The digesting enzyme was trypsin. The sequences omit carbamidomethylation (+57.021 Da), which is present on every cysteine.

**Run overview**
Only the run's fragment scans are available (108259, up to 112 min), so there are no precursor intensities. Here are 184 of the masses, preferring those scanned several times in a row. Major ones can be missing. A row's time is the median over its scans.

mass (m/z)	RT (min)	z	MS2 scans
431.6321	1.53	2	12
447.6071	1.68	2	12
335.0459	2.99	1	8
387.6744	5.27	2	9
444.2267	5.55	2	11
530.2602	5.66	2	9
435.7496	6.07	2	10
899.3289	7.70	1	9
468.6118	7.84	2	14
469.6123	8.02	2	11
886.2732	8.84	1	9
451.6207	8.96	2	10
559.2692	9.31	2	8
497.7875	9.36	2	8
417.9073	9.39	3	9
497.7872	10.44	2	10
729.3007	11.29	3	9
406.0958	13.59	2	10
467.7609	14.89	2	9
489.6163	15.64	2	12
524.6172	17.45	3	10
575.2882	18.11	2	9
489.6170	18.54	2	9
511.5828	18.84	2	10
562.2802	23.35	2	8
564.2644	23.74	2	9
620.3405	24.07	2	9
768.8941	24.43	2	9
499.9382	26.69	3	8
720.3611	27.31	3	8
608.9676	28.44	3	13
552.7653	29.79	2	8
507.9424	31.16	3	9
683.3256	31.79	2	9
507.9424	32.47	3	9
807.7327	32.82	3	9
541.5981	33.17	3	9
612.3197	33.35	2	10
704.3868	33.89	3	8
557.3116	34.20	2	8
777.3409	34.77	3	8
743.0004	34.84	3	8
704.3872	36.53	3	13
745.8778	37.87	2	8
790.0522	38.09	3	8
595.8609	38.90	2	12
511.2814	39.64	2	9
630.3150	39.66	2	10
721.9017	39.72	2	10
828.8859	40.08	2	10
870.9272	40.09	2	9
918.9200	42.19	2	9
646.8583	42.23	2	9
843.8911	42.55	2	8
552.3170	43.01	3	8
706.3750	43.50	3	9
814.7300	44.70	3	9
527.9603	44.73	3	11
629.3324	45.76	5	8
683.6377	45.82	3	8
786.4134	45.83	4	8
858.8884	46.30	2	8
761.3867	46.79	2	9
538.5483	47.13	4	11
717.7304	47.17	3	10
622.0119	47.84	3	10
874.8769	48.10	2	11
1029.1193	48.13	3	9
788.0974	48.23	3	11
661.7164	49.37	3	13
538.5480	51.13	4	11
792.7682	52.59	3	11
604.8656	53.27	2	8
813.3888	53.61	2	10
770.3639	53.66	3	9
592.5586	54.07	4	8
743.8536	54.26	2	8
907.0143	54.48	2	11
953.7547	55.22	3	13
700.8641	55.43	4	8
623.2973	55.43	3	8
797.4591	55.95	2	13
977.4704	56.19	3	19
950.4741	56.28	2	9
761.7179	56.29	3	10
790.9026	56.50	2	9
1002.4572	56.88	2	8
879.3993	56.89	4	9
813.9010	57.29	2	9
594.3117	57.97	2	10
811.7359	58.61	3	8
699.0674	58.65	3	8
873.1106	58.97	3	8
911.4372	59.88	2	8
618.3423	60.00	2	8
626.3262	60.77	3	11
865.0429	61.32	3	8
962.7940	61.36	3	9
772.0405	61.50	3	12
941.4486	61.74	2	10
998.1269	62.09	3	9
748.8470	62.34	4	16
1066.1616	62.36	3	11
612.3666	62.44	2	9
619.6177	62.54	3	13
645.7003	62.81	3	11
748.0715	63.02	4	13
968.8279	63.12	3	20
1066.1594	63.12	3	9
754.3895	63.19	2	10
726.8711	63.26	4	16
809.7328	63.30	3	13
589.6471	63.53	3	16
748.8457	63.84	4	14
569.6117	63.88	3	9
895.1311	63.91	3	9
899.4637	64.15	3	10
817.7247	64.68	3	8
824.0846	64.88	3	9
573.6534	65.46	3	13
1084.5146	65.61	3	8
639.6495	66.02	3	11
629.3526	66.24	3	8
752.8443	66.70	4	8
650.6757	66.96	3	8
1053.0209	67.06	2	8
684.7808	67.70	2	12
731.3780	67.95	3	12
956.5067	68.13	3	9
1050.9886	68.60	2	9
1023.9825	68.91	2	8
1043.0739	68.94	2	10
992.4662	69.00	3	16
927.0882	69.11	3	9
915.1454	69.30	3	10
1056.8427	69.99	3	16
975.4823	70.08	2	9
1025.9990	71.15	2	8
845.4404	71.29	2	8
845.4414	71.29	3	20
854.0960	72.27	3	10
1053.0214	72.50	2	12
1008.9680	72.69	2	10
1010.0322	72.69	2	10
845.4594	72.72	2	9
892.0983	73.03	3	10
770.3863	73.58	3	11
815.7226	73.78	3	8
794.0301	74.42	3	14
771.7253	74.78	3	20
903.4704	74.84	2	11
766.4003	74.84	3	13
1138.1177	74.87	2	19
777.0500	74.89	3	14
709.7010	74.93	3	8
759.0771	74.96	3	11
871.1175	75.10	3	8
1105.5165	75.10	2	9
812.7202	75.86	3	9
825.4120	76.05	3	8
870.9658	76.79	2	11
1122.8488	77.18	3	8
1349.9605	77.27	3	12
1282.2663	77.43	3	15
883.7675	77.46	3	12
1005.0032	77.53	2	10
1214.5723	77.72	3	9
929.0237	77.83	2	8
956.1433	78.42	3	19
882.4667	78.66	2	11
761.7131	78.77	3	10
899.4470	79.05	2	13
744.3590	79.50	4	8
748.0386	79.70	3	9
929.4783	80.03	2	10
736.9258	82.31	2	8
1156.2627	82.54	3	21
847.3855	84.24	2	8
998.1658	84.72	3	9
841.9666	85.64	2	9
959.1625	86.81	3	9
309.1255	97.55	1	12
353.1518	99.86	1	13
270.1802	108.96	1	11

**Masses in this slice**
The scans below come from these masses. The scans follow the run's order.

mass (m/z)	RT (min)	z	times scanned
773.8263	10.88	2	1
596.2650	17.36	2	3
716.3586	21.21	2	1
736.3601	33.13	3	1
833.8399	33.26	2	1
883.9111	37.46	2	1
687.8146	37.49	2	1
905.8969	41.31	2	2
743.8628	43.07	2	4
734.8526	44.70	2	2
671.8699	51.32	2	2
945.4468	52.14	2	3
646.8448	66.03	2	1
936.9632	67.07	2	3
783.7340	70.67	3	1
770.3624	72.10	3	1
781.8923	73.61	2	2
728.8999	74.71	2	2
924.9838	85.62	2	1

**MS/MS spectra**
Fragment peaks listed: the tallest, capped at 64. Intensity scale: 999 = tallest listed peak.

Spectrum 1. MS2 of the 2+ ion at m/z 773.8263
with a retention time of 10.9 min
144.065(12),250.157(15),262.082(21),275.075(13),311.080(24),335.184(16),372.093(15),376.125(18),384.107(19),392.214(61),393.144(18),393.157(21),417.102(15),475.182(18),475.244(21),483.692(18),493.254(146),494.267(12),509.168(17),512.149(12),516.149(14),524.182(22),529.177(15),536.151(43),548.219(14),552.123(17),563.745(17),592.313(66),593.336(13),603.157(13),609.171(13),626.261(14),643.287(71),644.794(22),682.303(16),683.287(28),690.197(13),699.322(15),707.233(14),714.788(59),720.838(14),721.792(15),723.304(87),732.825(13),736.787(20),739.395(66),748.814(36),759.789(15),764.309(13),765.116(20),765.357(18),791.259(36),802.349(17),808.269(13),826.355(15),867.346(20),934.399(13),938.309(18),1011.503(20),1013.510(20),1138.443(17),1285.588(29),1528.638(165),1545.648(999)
Fragment ions: 335.184 -> y3, 392.214 -> y4, 493.254 -> y5, 739.395 -> y7, 1011.503 -> y10, 1285.588 -> y12, 643.287 -> y12++, 723.304 -> y13++, 262.082 -> b2, 376.125 -> b3, 536.151 -> b4, 707.233 -> b6, 808.269 -> b7, 475.244 -> y5-H2O, 714.788 -> y13-NH3++, 690.197 -> b6-NH3, 791.259 -> b7-NH3, 938.309 -> b8-NH3, 1138.443 -> b10-NH3
Possible peptides: {"TCNCGNTFVTGSTK": "firm"}

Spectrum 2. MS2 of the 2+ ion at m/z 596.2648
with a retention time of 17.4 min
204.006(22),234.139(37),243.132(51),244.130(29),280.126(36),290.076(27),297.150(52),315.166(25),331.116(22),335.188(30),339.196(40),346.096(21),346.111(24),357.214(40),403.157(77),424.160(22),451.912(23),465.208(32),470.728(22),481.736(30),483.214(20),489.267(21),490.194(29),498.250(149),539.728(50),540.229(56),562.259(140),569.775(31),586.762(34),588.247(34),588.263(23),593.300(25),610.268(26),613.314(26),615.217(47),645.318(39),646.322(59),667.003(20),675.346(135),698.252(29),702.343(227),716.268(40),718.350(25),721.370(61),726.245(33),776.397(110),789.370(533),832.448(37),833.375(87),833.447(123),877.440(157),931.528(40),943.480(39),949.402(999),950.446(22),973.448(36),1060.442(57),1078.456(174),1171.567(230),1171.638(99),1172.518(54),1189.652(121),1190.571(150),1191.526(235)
Fragment ions: 234.139 -> y2, 335.188 -> y3, 498.250 -> y4, 645.318 -> y5, 702.343 -> y6, 789.370 -> y7, 949.402 -> y8, 1078.456 -> y9, 539.728 -> y9++, 243.132 -> b2, 403.157 -> b3, 490.194 -> b4, 1060.442 -> y9-H2O, 1191.526 -> p, 290.076 -> internal EC, 540.229 -> y9++ isotope
Possible peptides: {"LECSGFYTSK": "firm"}

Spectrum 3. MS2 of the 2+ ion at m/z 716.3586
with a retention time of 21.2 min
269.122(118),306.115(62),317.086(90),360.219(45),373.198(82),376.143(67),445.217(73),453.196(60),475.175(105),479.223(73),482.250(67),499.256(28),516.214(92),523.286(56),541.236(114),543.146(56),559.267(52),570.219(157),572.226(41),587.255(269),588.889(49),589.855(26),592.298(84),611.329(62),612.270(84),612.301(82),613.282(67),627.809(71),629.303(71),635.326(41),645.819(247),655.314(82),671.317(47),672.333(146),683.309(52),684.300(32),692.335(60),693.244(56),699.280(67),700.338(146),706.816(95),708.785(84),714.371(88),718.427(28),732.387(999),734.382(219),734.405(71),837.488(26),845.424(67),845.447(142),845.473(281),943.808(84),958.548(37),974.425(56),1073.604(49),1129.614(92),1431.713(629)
Fragment ions: none made
Possible peptides: unknown

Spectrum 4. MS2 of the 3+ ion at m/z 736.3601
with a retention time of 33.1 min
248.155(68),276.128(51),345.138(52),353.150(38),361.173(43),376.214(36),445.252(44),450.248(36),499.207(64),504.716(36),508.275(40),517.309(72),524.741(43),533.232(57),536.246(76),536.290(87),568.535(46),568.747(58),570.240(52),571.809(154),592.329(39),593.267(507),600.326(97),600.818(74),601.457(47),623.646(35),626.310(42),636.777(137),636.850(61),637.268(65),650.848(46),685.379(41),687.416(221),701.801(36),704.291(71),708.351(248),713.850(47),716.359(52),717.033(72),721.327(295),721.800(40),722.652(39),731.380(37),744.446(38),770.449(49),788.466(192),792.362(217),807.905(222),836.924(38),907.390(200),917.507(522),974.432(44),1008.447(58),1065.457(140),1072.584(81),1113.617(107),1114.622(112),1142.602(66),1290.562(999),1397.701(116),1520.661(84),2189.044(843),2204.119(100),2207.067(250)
Fragment ions: 248.155 -> y2, 376.214 -> y3, 536.246 -> y4, 593.267 -> y5, 721.327 -> y6, 361.173 -> y6++, 792.362 -> y7, 907.390 -> y8, 1008.447 -> y9, 504.716 -> y9++, 1065.457 -> y10, 533.232 -> y10++, 568.747 -> y11++, 1290.562 -> y13, 1520.661 -> y15, 517.309 -> b5, 687.416 -> b7, 788.466 -> b8, 917.507 -> b9, 536.290 -> b11++, 1142.602 -> b12, 571.809 -> b12++, 600.326 -> b13++, 650.848 -> b14++, 708.351 -> b15++, 807.905 -> b17++, 704.291 -> y6-NH3, 636.777 -> y13-H2O++, 637.268 -> y13-NH3++, 701.801 -> y14-NH3++, 974.432 -> y20-H2O++, 770.449 -> b8-H2O, 450.248 -> b9-H2O++, 1397.701 -> b15-H2O, 1114.622 -> a12, 2207.067 -> p, 345.138 -> internal AGTD
Possible peptides: {"KIGAFGLTEPGAGTDAQGCQTK": "firm"}

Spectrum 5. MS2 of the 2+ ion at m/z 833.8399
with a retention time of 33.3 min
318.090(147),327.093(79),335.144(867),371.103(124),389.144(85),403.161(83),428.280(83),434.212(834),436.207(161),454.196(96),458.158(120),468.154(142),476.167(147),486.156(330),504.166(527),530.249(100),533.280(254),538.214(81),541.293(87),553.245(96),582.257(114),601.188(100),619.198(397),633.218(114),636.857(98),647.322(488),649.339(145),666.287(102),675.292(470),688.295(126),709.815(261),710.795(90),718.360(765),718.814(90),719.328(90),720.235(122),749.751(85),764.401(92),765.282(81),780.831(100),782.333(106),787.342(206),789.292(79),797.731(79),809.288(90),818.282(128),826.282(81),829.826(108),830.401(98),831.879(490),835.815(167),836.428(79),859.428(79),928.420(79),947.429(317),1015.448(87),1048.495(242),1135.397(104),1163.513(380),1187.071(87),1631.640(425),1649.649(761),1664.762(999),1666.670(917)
Fragment ions: 335.144 -> y2, 434.212 -> y3, 533.280 -> y4, 647.322 -> y5, 718.360 -> y6, 947.429 -> y8, 1048.495 -> y9, 1163.513 -> y10, 582.257 -> y10++, 675.292 -> y11++, 718.814 -> y12++, 318.090 -> b3, 504.166 -> b4, 619.198 -> b5, 720.235 -> b6, 666.287 -> y11-H2O++, 709.815 -> y12-H2O++, 486.156 -> b4-H2O, 601.188 -> b5-H2O, 1666.670 -> p, 389.144 -> internal DSW
Possible peptides: {"DDSWDTNDANVVCR": "firm"}

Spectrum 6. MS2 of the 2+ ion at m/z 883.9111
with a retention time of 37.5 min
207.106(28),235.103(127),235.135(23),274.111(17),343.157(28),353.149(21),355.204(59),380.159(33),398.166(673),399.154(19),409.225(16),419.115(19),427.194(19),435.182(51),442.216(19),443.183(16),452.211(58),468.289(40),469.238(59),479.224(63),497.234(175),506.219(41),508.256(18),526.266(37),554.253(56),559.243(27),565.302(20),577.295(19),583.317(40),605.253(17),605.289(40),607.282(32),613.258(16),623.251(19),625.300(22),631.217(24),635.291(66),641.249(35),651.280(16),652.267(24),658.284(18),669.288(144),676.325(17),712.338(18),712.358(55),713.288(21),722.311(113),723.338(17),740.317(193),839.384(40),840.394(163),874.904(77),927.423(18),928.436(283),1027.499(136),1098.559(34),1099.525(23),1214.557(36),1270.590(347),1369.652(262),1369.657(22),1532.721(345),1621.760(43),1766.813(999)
Fragment ions: 355.204 -> y3, 468.289 -> y4, 583.317 -> y5, 712.358 -> y6, 928.436 -> y8, 1027.499 -> y9, 1098.559 -> y10, 607.282 -> y11++, 1270.590 -> y12, 1369.657 -> y13, 1532.721 -> y14, 840.394 -> y15++, 235.103 -> b2, 398.166 -> b3, 497.234 -> b4, 554.253 -> b5, 669.288 -> b6, 740.317 -> b7, 839.384 -> b8, 565.302 -> y5-H2O, 676.325 -> y13-H2O++, 380.159 -> b3-H2O, 479.224 -> b4-H2O, 651.280 -> b6-H2O, 722.311 -> b7-H2O, 469.238 -> a4, 526.266 -> a5, 874.904 -> p-H2O++, 1766.813 -> p, 343.157 -> internal VGDA, 435.182 -> internal YVGD
Possible peptides: {"SFYVGDAVSEEDIHAK": "firm"}

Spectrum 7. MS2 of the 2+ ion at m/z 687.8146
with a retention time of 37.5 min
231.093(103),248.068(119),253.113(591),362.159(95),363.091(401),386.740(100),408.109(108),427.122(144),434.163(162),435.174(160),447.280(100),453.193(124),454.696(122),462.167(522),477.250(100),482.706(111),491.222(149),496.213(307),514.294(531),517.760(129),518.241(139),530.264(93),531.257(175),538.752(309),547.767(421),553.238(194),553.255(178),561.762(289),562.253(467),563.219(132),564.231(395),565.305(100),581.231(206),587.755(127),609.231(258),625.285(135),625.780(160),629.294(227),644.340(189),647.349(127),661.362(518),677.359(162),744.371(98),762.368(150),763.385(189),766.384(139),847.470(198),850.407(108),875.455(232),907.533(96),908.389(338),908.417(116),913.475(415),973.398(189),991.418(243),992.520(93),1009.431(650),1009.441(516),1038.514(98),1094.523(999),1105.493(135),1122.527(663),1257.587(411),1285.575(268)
Fragment ions: 913.475 -> y8, 248.068 -> b2, 363.091 -> b3, 462.167 -> b4, 609.231 -> b5, 908.389 -> b8, 454.696 -> b8++, 1009.441 -> b9, 1122.527 -> b10, 561.762 -> b10++, 1285.575 -> b11, 991.418 -> b9-H2O, 496.213 -> b9-H2O++, 1105.493 -> b10-NH3, 553.255 -> b10-NH3++, 1094.523 -> a10, 1257.587 -> a11
Possible peptides: {"SCDVFKGNTLYA": "firm"}

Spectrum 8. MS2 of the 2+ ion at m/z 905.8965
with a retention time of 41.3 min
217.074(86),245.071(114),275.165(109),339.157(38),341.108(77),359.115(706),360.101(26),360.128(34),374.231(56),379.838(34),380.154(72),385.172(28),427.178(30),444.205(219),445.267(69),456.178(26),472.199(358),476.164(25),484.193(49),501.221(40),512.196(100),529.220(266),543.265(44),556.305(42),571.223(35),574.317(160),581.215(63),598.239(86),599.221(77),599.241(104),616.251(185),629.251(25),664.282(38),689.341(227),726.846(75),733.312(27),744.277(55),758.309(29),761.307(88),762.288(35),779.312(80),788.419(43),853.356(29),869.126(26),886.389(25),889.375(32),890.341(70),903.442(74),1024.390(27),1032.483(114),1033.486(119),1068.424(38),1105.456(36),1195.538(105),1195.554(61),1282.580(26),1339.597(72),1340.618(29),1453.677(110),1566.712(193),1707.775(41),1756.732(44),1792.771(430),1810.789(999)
Fragment ions: 574.317 -> y5, 689.341 -> y6, 788.419 -> y7, 903.442 -> y8, 1032.483 -> y9, 1195.554 -> y10, 1282.580 -> y11, 1339.597 -> y12, 726.846 -> y13++, 1566.712 -> y14, 359.115 -> b3, 472.199 -> b4, 529.220 -> b5, 616.251 -> b6, 779.312 -> b7, 556.305 -> y5-H2O, 341.108 -> b3-H2O, 512.196 -> b5-NH3, 598.239 -> b6-H2O, 599.221 -> b6-NH3, 761.307 -> b7-H2O, 762.288 -> b7-NH3, 890.341 -> b8-H2O, 444.205 -> a4, 1810.789 -> p, 1033.486 -> y9 isotope
Possible peptides: {"DENLGSYEDVDEAVQK": "firm"}

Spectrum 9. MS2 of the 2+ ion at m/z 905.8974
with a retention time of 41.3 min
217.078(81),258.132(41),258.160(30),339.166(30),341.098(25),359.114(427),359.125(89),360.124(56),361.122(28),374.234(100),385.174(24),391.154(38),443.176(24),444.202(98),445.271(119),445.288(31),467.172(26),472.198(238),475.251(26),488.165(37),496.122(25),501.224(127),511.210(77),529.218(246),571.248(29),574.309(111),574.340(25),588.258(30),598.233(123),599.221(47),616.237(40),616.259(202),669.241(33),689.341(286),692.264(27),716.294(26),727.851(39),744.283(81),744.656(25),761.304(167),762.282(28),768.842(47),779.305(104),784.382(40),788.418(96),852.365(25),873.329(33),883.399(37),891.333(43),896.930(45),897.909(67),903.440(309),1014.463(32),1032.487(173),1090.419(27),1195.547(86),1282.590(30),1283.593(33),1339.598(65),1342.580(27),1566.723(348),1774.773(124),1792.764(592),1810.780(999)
The same precursor as scan 8 and at about the same time. The peaks in common include scan 8's y6, y7, y8, y9, y10, y11, y12 and y14.
Fragment ions: 374.234 -> y3, 445.271 -> y4, 574.309 -> y5, 689.341 -> y6, 788.418 -> y7, 903.440 -> y8, 1032.487 -> y9, 1195.547 -> y10, 1282.590 -> y11, 1339.598 -> y12, 1566.723 -> y14, 359.125 -> b3, 472.198 -> b4, 529.218 -> b5, 616.259 -> b6, 1014.463 -> y9-H2O, 511.210 -> b5-H2O, 599.221 -> b6-NH3, 761.304 -> b7-H2O, 762.282 -> b7-NH3, 891.333 -> b8-NH3, 217.078 -> a2, 588.258 -> a6, 1283.593 -> y11 isotope
Possible peptides: {"DENLGSYEDVDEAVQK": "firm"}

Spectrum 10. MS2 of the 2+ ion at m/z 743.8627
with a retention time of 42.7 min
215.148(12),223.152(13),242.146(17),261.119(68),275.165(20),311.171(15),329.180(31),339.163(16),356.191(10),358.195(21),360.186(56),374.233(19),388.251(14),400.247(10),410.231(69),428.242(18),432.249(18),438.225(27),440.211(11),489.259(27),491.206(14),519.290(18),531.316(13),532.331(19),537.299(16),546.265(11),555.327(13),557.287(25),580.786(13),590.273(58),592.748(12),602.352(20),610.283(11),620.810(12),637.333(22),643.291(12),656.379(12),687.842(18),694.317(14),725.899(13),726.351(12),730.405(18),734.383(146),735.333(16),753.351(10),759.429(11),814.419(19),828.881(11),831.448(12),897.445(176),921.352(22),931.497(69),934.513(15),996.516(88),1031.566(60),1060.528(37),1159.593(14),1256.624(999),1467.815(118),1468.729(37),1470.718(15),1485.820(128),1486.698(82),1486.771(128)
Fragment ions: 275.165 -> y3, 388.251 -> y4, 519.290 -> y5, 734.383 -> y7, 897.445 -> y8, 996.516 -> y9, 1159.593 -> y10, 1256.624 -> y11, 491.206 -> b4, 590.273 -> b5, 753.351 -> b6, 735.333 -> b6-H2O, 360.186 -> internal PYV, 610.283 -> internal PYVYS
Possible peptides: {"TEPYVYSQMIAGK": "firm"}
Further peaks fit a co-eluting peptide: QLNVVTTQLGVDAK, charge 2, m/z 743.41; its peaks: 242.146 -> b2, 356.191 -> b3, 730.405 -> y7, 831.448 -> y8, 1031.566 -> y10

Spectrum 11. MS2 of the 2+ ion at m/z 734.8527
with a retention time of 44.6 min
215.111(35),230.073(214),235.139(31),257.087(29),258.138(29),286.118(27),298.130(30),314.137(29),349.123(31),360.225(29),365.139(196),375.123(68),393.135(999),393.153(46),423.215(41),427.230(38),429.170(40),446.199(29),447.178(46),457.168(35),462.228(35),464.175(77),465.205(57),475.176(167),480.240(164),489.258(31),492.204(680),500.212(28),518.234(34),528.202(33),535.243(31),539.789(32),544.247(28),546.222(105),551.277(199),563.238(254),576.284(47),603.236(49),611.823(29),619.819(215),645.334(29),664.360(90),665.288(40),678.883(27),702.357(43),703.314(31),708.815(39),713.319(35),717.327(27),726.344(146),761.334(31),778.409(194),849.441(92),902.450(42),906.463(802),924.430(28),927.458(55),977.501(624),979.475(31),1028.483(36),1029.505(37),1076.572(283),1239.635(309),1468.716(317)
Fragment ions: 423.215 -> y3, 480.240 -> y4, 551.277 -> y5, 664.360 -> y6, 778.409 -> y7, 849.441 -> y8, 906.463 -> y9, 977.501 -> y10, 489.258 -> y10++, 1076.572 -> y11, 1239.635 -> y12, 230.073 -> b2, 393.135 -> b3, 492.204 -> b4, 563.238 -> b5, 258.138 -> y2-H2O, 462.228 -> y4-H2O, 375.123 -> b3-H2O, 475.176 -> b4-NH3, 546.222 -> b5-NH3, 603.236 -> b6-NH3, 1028.483 -> b11-H2O, 365.139 -> a3, 535.243 -> a5, 726.344 -> p-NH3++
Possible peptides: {"DNYVAGANIAGFEK": "firm"}

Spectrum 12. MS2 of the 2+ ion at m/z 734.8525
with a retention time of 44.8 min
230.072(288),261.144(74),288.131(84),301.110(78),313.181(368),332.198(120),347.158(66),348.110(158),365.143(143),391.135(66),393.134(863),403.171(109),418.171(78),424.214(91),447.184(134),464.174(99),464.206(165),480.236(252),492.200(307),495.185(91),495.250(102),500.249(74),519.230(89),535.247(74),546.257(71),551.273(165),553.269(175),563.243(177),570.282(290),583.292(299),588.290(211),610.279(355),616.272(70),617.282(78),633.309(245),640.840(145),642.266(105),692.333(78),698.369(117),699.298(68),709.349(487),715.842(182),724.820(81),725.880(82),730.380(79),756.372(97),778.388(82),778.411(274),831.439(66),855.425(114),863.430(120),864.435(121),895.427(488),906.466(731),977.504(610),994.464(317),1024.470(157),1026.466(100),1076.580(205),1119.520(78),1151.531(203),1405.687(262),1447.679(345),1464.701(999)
The same precursor as scan 11 and at about the same time. The peaks in common include scan 11's b4, b5, y4, y5, y7, y9, y10 and y11.
Fragment ions: 480.236 -> y4, 551.273 -> y5, 778.411 -> y7, 906.466 -> y9, 977.504 -> y10, 1076.580 -> y11, 230.072 -> b2, 393.134 -> b3, 492.200 -> b4, 563.243 -> b5, 831.439 -> y8-H2O, 365.143 -> a3, 535.247 -> a5
Possible peptides: {"DNYVAGANIAGFEK": "good"}

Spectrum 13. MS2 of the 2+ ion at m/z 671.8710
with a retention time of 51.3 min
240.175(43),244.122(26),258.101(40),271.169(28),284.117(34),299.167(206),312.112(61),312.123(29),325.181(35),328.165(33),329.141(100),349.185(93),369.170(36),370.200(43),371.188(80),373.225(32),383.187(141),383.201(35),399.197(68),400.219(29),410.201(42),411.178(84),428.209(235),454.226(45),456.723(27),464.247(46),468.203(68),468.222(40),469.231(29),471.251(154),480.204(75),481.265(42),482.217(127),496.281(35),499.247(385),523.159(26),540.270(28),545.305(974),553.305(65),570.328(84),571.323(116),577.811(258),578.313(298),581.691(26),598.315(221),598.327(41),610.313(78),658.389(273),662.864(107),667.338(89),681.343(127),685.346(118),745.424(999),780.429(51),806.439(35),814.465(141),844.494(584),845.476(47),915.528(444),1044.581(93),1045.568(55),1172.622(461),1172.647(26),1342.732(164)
Fragment ions: 349.185 -> y3, 545.305 -> y5, 658.389 -> y6, 745.424 -> y7, 844.494 -> y8, 915.528 -> y9, 1044.581 -> y10, 1172.622 -> y11, 299.167 -> b3, 428.209 -> b4, 499.247 -> b5, 598.315 -> b6, 685.346 -> b7, 577.811 -> y11-H2O++, 410.201 -> b4-H2O, 411.178 -> b4-NH3, 482.217 -> b5-NH3, 667.338 -> b7-H2O, 780.429 -> b8-H2O, 271.169 -> a3, 471.251 -> a5, 662.864 -> p-H2O++, 1342.732 -> p, 328.165 -> internal PVM, 329.141 -> internal QEA, 371.188 -> internal IQE, 578.313 -> y11-H2O++ isotope
Possible peptides: {"GIQEAVSIPVMAK": "firm"}

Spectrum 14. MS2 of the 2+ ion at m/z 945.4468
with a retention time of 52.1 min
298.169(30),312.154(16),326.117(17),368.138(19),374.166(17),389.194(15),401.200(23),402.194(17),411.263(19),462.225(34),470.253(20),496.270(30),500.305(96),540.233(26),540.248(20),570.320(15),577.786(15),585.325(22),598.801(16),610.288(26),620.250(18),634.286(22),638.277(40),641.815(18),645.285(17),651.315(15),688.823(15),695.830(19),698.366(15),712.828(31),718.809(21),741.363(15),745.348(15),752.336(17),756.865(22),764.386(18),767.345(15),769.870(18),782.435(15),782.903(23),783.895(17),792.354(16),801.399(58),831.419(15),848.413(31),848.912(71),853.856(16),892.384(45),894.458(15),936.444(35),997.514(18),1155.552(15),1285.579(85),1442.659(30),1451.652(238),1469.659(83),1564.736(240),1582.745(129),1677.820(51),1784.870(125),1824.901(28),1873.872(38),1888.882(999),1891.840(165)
Fragment ions: 462.225 -> y4, 801.399 -> y7, 997.514 -> y9, 401.200 -> b4, 585.325 -> b6, 745.348 -> b7, 892.384 -> b8, 496.270 -> b5-H2O, 936.444 -> p-NH3++
Possible peptides: {"ADITIACM[Oxidation]PVPIEEASR with an M+1 precursor": "fair"}

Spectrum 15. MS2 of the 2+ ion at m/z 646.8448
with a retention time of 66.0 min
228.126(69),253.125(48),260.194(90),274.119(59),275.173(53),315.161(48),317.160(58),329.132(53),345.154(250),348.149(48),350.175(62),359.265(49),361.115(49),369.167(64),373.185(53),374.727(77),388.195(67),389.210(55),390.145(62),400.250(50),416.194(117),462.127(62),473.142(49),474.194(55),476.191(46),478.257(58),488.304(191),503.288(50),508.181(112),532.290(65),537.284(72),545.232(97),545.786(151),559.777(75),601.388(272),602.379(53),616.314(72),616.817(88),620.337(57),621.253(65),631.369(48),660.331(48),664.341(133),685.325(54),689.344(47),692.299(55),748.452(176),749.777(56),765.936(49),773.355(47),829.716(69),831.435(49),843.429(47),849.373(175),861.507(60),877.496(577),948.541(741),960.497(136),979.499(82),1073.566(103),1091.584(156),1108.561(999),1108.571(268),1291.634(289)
Fragment ions: 260.194 -> y2, 359.265 -> y3, 488.304 -> y4, 601.388 -> y5, 748.452 -> y6, 374.727 -> y6++, 877.496 -> y7, 948.541 -> y8, 1108.571 -> y9, 345.154 -> b3, 416.194 -> b4, 545.232 -> b5, 692.299 -> b6, 545.786 -> y9-H2O++, 317.160 -> a3, 274.119 -> internal LC, 361.115 -> internal CAE, 508.181 -> internal CAEF
Possible peptides: {"ALCAEFIEVLK": "firm"}

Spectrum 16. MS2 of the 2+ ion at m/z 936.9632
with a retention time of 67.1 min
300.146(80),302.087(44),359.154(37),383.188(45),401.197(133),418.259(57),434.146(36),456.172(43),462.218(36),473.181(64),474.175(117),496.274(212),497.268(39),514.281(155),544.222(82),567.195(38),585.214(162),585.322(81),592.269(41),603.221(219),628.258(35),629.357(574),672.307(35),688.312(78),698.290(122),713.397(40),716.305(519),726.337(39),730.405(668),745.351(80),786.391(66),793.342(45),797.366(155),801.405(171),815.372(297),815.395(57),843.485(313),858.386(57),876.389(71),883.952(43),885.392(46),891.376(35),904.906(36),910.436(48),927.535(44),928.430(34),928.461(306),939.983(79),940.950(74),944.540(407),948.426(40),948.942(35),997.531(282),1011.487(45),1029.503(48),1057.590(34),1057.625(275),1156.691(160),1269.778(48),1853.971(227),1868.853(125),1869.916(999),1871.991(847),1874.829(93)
Fragment ions: 801.405 -> y7, 997.531 -> y9, 401.197 -> b4, 514.281 -> b5, 585.322 -> b6, 745.351 -> b7, 876.389 -> b8, 383.188 -> b4-H2O, 496.274 -> b5-H2O, 858.386 -> b8-H2O
Possible peptides: {"ADITIACMPVPIEEASR": "good"}

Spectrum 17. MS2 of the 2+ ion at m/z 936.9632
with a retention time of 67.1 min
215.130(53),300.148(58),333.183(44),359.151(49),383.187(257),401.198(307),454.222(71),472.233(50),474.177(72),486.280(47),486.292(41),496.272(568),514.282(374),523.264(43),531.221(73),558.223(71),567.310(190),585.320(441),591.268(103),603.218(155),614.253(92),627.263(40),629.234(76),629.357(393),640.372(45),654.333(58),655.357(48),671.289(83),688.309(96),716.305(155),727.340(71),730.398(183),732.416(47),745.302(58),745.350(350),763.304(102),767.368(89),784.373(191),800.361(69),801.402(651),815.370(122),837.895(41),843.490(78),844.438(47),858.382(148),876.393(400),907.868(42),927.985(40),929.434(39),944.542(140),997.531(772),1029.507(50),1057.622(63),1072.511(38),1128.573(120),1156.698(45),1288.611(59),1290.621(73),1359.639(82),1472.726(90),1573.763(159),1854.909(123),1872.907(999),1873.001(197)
Same precursor as scan 16 and at about the same time. Recurring here: scan 16's b4, b5, b6, b7, b8, y7 and y9.
Fragment ions: 333.183 -> y3, 591.268 -> y5, 801.402 -> y7, 997.531 -> y9, 1128.573 -> y10, 1288.611 -> y11, 1359.639 -> y12, 1472.726 -> y13, 1573.763 -> y14, 300.148 -> b3, 401.198 -> b4, 514.282 -> b5, 585.320 -> b6, 745.350 -> b7, 876.393 -> b8, 1072.511 -> b10, 784.373 -> y7-NH3, 383.187 -> b4-H2O, 496.272 -> b5-H2O, 567.310 -> b6-H2O, 727.340 -> b7-H2O, 858.382 -> b8-H2O, 486.292 -> a5, 1872.907 -> p
Possible peptides: {"ADITIACMPVPIEEASR": "firm"}

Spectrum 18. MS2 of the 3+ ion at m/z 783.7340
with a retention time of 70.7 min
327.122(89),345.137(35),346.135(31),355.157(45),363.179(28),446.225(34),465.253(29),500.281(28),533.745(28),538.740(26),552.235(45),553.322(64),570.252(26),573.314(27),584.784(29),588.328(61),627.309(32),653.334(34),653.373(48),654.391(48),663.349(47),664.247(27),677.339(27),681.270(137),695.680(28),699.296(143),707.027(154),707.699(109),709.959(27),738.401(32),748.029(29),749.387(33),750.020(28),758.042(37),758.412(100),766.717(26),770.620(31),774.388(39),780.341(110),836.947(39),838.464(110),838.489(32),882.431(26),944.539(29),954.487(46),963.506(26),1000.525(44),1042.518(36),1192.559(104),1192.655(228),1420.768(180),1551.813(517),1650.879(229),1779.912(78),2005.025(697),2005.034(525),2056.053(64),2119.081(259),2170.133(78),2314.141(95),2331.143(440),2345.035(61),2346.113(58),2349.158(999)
Fragment ions: none made
Possible peptides: unidentified

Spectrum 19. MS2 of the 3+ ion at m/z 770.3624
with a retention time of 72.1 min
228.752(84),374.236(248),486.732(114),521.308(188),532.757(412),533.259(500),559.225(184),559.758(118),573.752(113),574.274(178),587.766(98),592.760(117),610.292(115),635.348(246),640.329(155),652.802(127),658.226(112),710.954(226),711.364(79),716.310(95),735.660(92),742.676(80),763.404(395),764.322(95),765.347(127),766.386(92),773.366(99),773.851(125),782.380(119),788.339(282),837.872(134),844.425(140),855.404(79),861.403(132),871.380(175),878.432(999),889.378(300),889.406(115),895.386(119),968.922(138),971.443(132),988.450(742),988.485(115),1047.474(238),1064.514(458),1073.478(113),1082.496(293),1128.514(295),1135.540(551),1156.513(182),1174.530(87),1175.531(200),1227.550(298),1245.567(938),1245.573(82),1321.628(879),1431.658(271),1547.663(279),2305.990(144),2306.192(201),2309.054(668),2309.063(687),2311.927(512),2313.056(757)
Fragment ions: 374.236 -> y3, 521.308 -> y4, 635.348 -> y5, 763.404 -> y6, 878.432 -> y7, 1064.514 -> y8, 532.757 -> y8++, 1135.540 -> y9, 1321.628 -> y10, 788.339 -> b7, 889.378 -> b8, 988.450 -> b9, 1174.530 -> b10, 587.766 -> b10++, 1245.573 -> b11, 1431.658 -> b12, 773.851 -> b13++, 837.872 -> b14++, 861.403 -> y7-NH3, 1047.474 -> y8-NH3, 559.758 -> y9-NH3++, 652.802 -> y10-NH3++, 658.226 -> b6-NH3, 871.380 -> b8-H2O, 971.443 -> b9-NH3, 1156.513 -> b10-H2O, 1227.550 -> b11-H2O, 1073.478 -> b18-NH3++, 2309.063 -> p, 559.225 -> internal WAWD, 533.259 -> y8++ isotope
Possible peptides: {"SDDDNKLTVWAWDQNFNIK": "firm"}

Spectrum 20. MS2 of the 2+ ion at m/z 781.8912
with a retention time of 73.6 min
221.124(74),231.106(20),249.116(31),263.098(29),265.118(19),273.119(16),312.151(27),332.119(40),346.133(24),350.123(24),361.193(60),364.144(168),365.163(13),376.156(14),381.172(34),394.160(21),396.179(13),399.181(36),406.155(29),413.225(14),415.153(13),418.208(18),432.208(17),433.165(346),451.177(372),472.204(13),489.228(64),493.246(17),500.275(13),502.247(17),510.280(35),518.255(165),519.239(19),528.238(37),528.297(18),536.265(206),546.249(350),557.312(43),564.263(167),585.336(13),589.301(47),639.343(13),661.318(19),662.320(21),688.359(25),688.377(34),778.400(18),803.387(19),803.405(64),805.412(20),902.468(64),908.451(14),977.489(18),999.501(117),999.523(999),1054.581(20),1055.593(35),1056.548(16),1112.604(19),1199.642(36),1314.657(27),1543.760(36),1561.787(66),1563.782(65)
Fragment ions: 361.193 -> y2, 589.301 -> y4, 688.377 -> y5, 803.405 -> y6, 902.468 -> y7, 999.523 -> y8, 500.275 -> y8++, 1112.604 -> y9, 1199.642 -> y10, 1314.657 -> y11, 364.144 -> b3, 451.177 -> b4, 564.263 -> b5, 661.318 -> b6, 346.133 -> b3-H2O, 433.165 -> b4-H2O, 546.249 -> b5-H2O, 221.124 -> a2, 536.265 -> a5, 312.151 -> internal PVD
Possible peptides: {"TFDSIPVDVVEWR": "firm"}

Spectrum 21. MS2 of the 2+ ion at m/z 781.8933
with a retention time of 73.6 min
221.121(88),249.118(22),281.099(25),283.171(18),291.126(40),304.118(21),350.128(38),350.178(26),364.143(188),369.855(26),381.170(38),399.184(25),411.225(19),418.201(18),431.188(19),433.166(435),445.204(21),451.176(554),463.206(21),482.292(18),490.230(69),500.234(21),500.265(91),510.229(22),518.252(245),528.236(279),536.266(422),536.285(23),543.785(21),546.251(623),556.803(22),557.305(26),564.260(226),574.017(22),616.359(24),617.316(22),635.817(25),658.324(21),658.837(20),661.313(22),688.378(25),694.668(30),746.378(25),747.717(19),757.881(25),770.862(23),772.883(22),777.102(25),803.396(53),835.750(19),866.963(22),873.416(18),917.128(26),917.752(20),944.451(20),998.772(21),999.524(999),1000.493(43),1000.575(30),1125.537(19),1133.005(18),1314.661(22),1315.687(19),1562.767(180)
Same precursor as scan 20 and at about the same time. Recurring here: scan 20's b4, b5, b6, y5, y6, y8, y8++ and y11.
Fragment ions: 490.230 -> y3, 688.378 -> y5, 803.396 -> y6, 999.524 -> y8, 500.265 -> y8++, 556.803 -> y9++, 1314.661 -> y11, 249.118 -> b2, 364.143 -> b3, 451.176 -> b4, 564.260 -> b5, 661.313 -> b6, 433.166 -> b4-H2O, 546.251 -> b5-H2O, 536.266 -> a5, 772.883 -> p-H2O++, 1562.767 -> p, 557.305 -> y9++ isotope
Possible peptides: {"TFDSIPVDVVEWR": "firm"}

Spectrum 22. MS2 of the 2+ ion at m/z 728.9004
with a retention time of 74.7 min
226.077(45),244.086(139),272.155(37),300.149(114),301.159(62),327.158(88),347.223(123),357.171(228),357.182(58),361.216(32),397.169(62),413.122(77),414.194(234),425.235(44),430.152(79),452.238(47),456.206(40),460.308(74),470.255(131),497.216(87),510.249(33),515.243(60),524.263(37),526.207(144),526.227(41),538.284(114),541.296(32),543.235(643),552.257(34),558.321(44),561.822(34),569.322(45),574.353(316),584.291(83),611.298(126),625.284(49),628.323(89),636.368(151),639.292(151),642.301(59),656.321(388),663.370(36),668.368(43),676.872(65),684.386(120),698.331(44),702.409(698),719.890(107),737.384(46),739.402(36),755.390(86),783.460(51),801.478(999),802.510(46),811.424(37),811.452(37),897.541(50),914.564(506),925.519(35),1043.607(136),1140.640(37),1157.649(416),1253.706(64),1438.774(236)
Fragment ions: none made
Possible peptides: none found

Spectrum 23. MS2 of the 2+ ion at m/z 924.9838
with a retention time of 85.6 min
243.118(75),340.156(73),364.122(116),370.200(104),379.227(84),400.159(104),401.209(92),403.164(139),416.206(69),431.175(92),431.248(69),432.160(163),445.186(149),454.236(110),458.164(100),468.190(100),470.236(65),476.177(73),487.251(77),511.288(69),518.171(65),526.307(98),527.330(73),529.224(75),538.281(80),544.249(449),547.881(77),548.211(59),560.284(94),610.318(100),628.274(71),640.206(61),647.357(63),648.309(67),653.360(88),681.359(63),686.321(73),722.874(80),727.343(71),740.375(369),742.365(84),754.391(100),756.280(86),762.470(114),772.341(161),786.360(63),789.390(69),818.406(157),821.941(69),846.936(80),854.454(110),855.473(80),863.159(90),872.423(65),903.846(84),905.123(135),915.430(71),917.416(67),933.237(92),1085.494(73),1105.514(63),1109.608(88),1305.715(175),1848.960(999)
Fragment ions: 740.375 -> y7, 653.360 -> y12++, 846.936 -> y15++, 431.175 -> b4, 544.249 -> b5, 754.391 -> b7, 1109.608 -> b10, 1305.715 -> b12, 1848.960 -> p
Possible peptides: {"VGNCLPLELIPVGTMVH": "fair"}

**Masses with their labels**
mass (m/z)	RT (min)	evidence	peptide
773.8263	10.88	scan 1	TCNCGNTFVTGSTK
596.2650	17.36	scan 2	LECSGFYTSK
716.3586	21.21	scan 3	unknown
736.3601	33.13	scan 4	KIGAFGLTEPGAGTDAQGCQTK
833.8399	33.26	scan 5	DDSWDTNDANVVCR
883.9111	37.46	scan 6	SFYVGDAVSEEDIHAK
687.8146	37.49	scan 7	SCDVFKGNTLYA
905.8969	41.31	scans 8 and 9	DENLGSYEDVDEAVQK
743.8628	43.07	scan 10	TEPYVYSQMIAGK
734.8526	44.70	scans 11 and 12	DNYVAGANIAGFEK
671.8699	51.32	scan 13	GIQEAVSIPVMAK
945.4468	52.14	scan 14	ADITIACM[Oxidation]PVPIEEASR with an M+1 precursor (uncertain)
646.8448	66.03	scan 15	ALCAEFIEVLK
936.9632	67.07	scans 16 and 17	ADITIACMPVPIEEASR
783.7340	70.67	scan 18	unknown
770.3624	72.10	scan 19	SDDDNKLTVWAWDQNFNIK
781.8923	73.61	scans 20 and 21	TFDSIPVDVVEWR
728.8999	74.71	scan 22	unknown
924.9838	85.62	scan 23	VGNCLPLELIPVGTMVH (uncertain)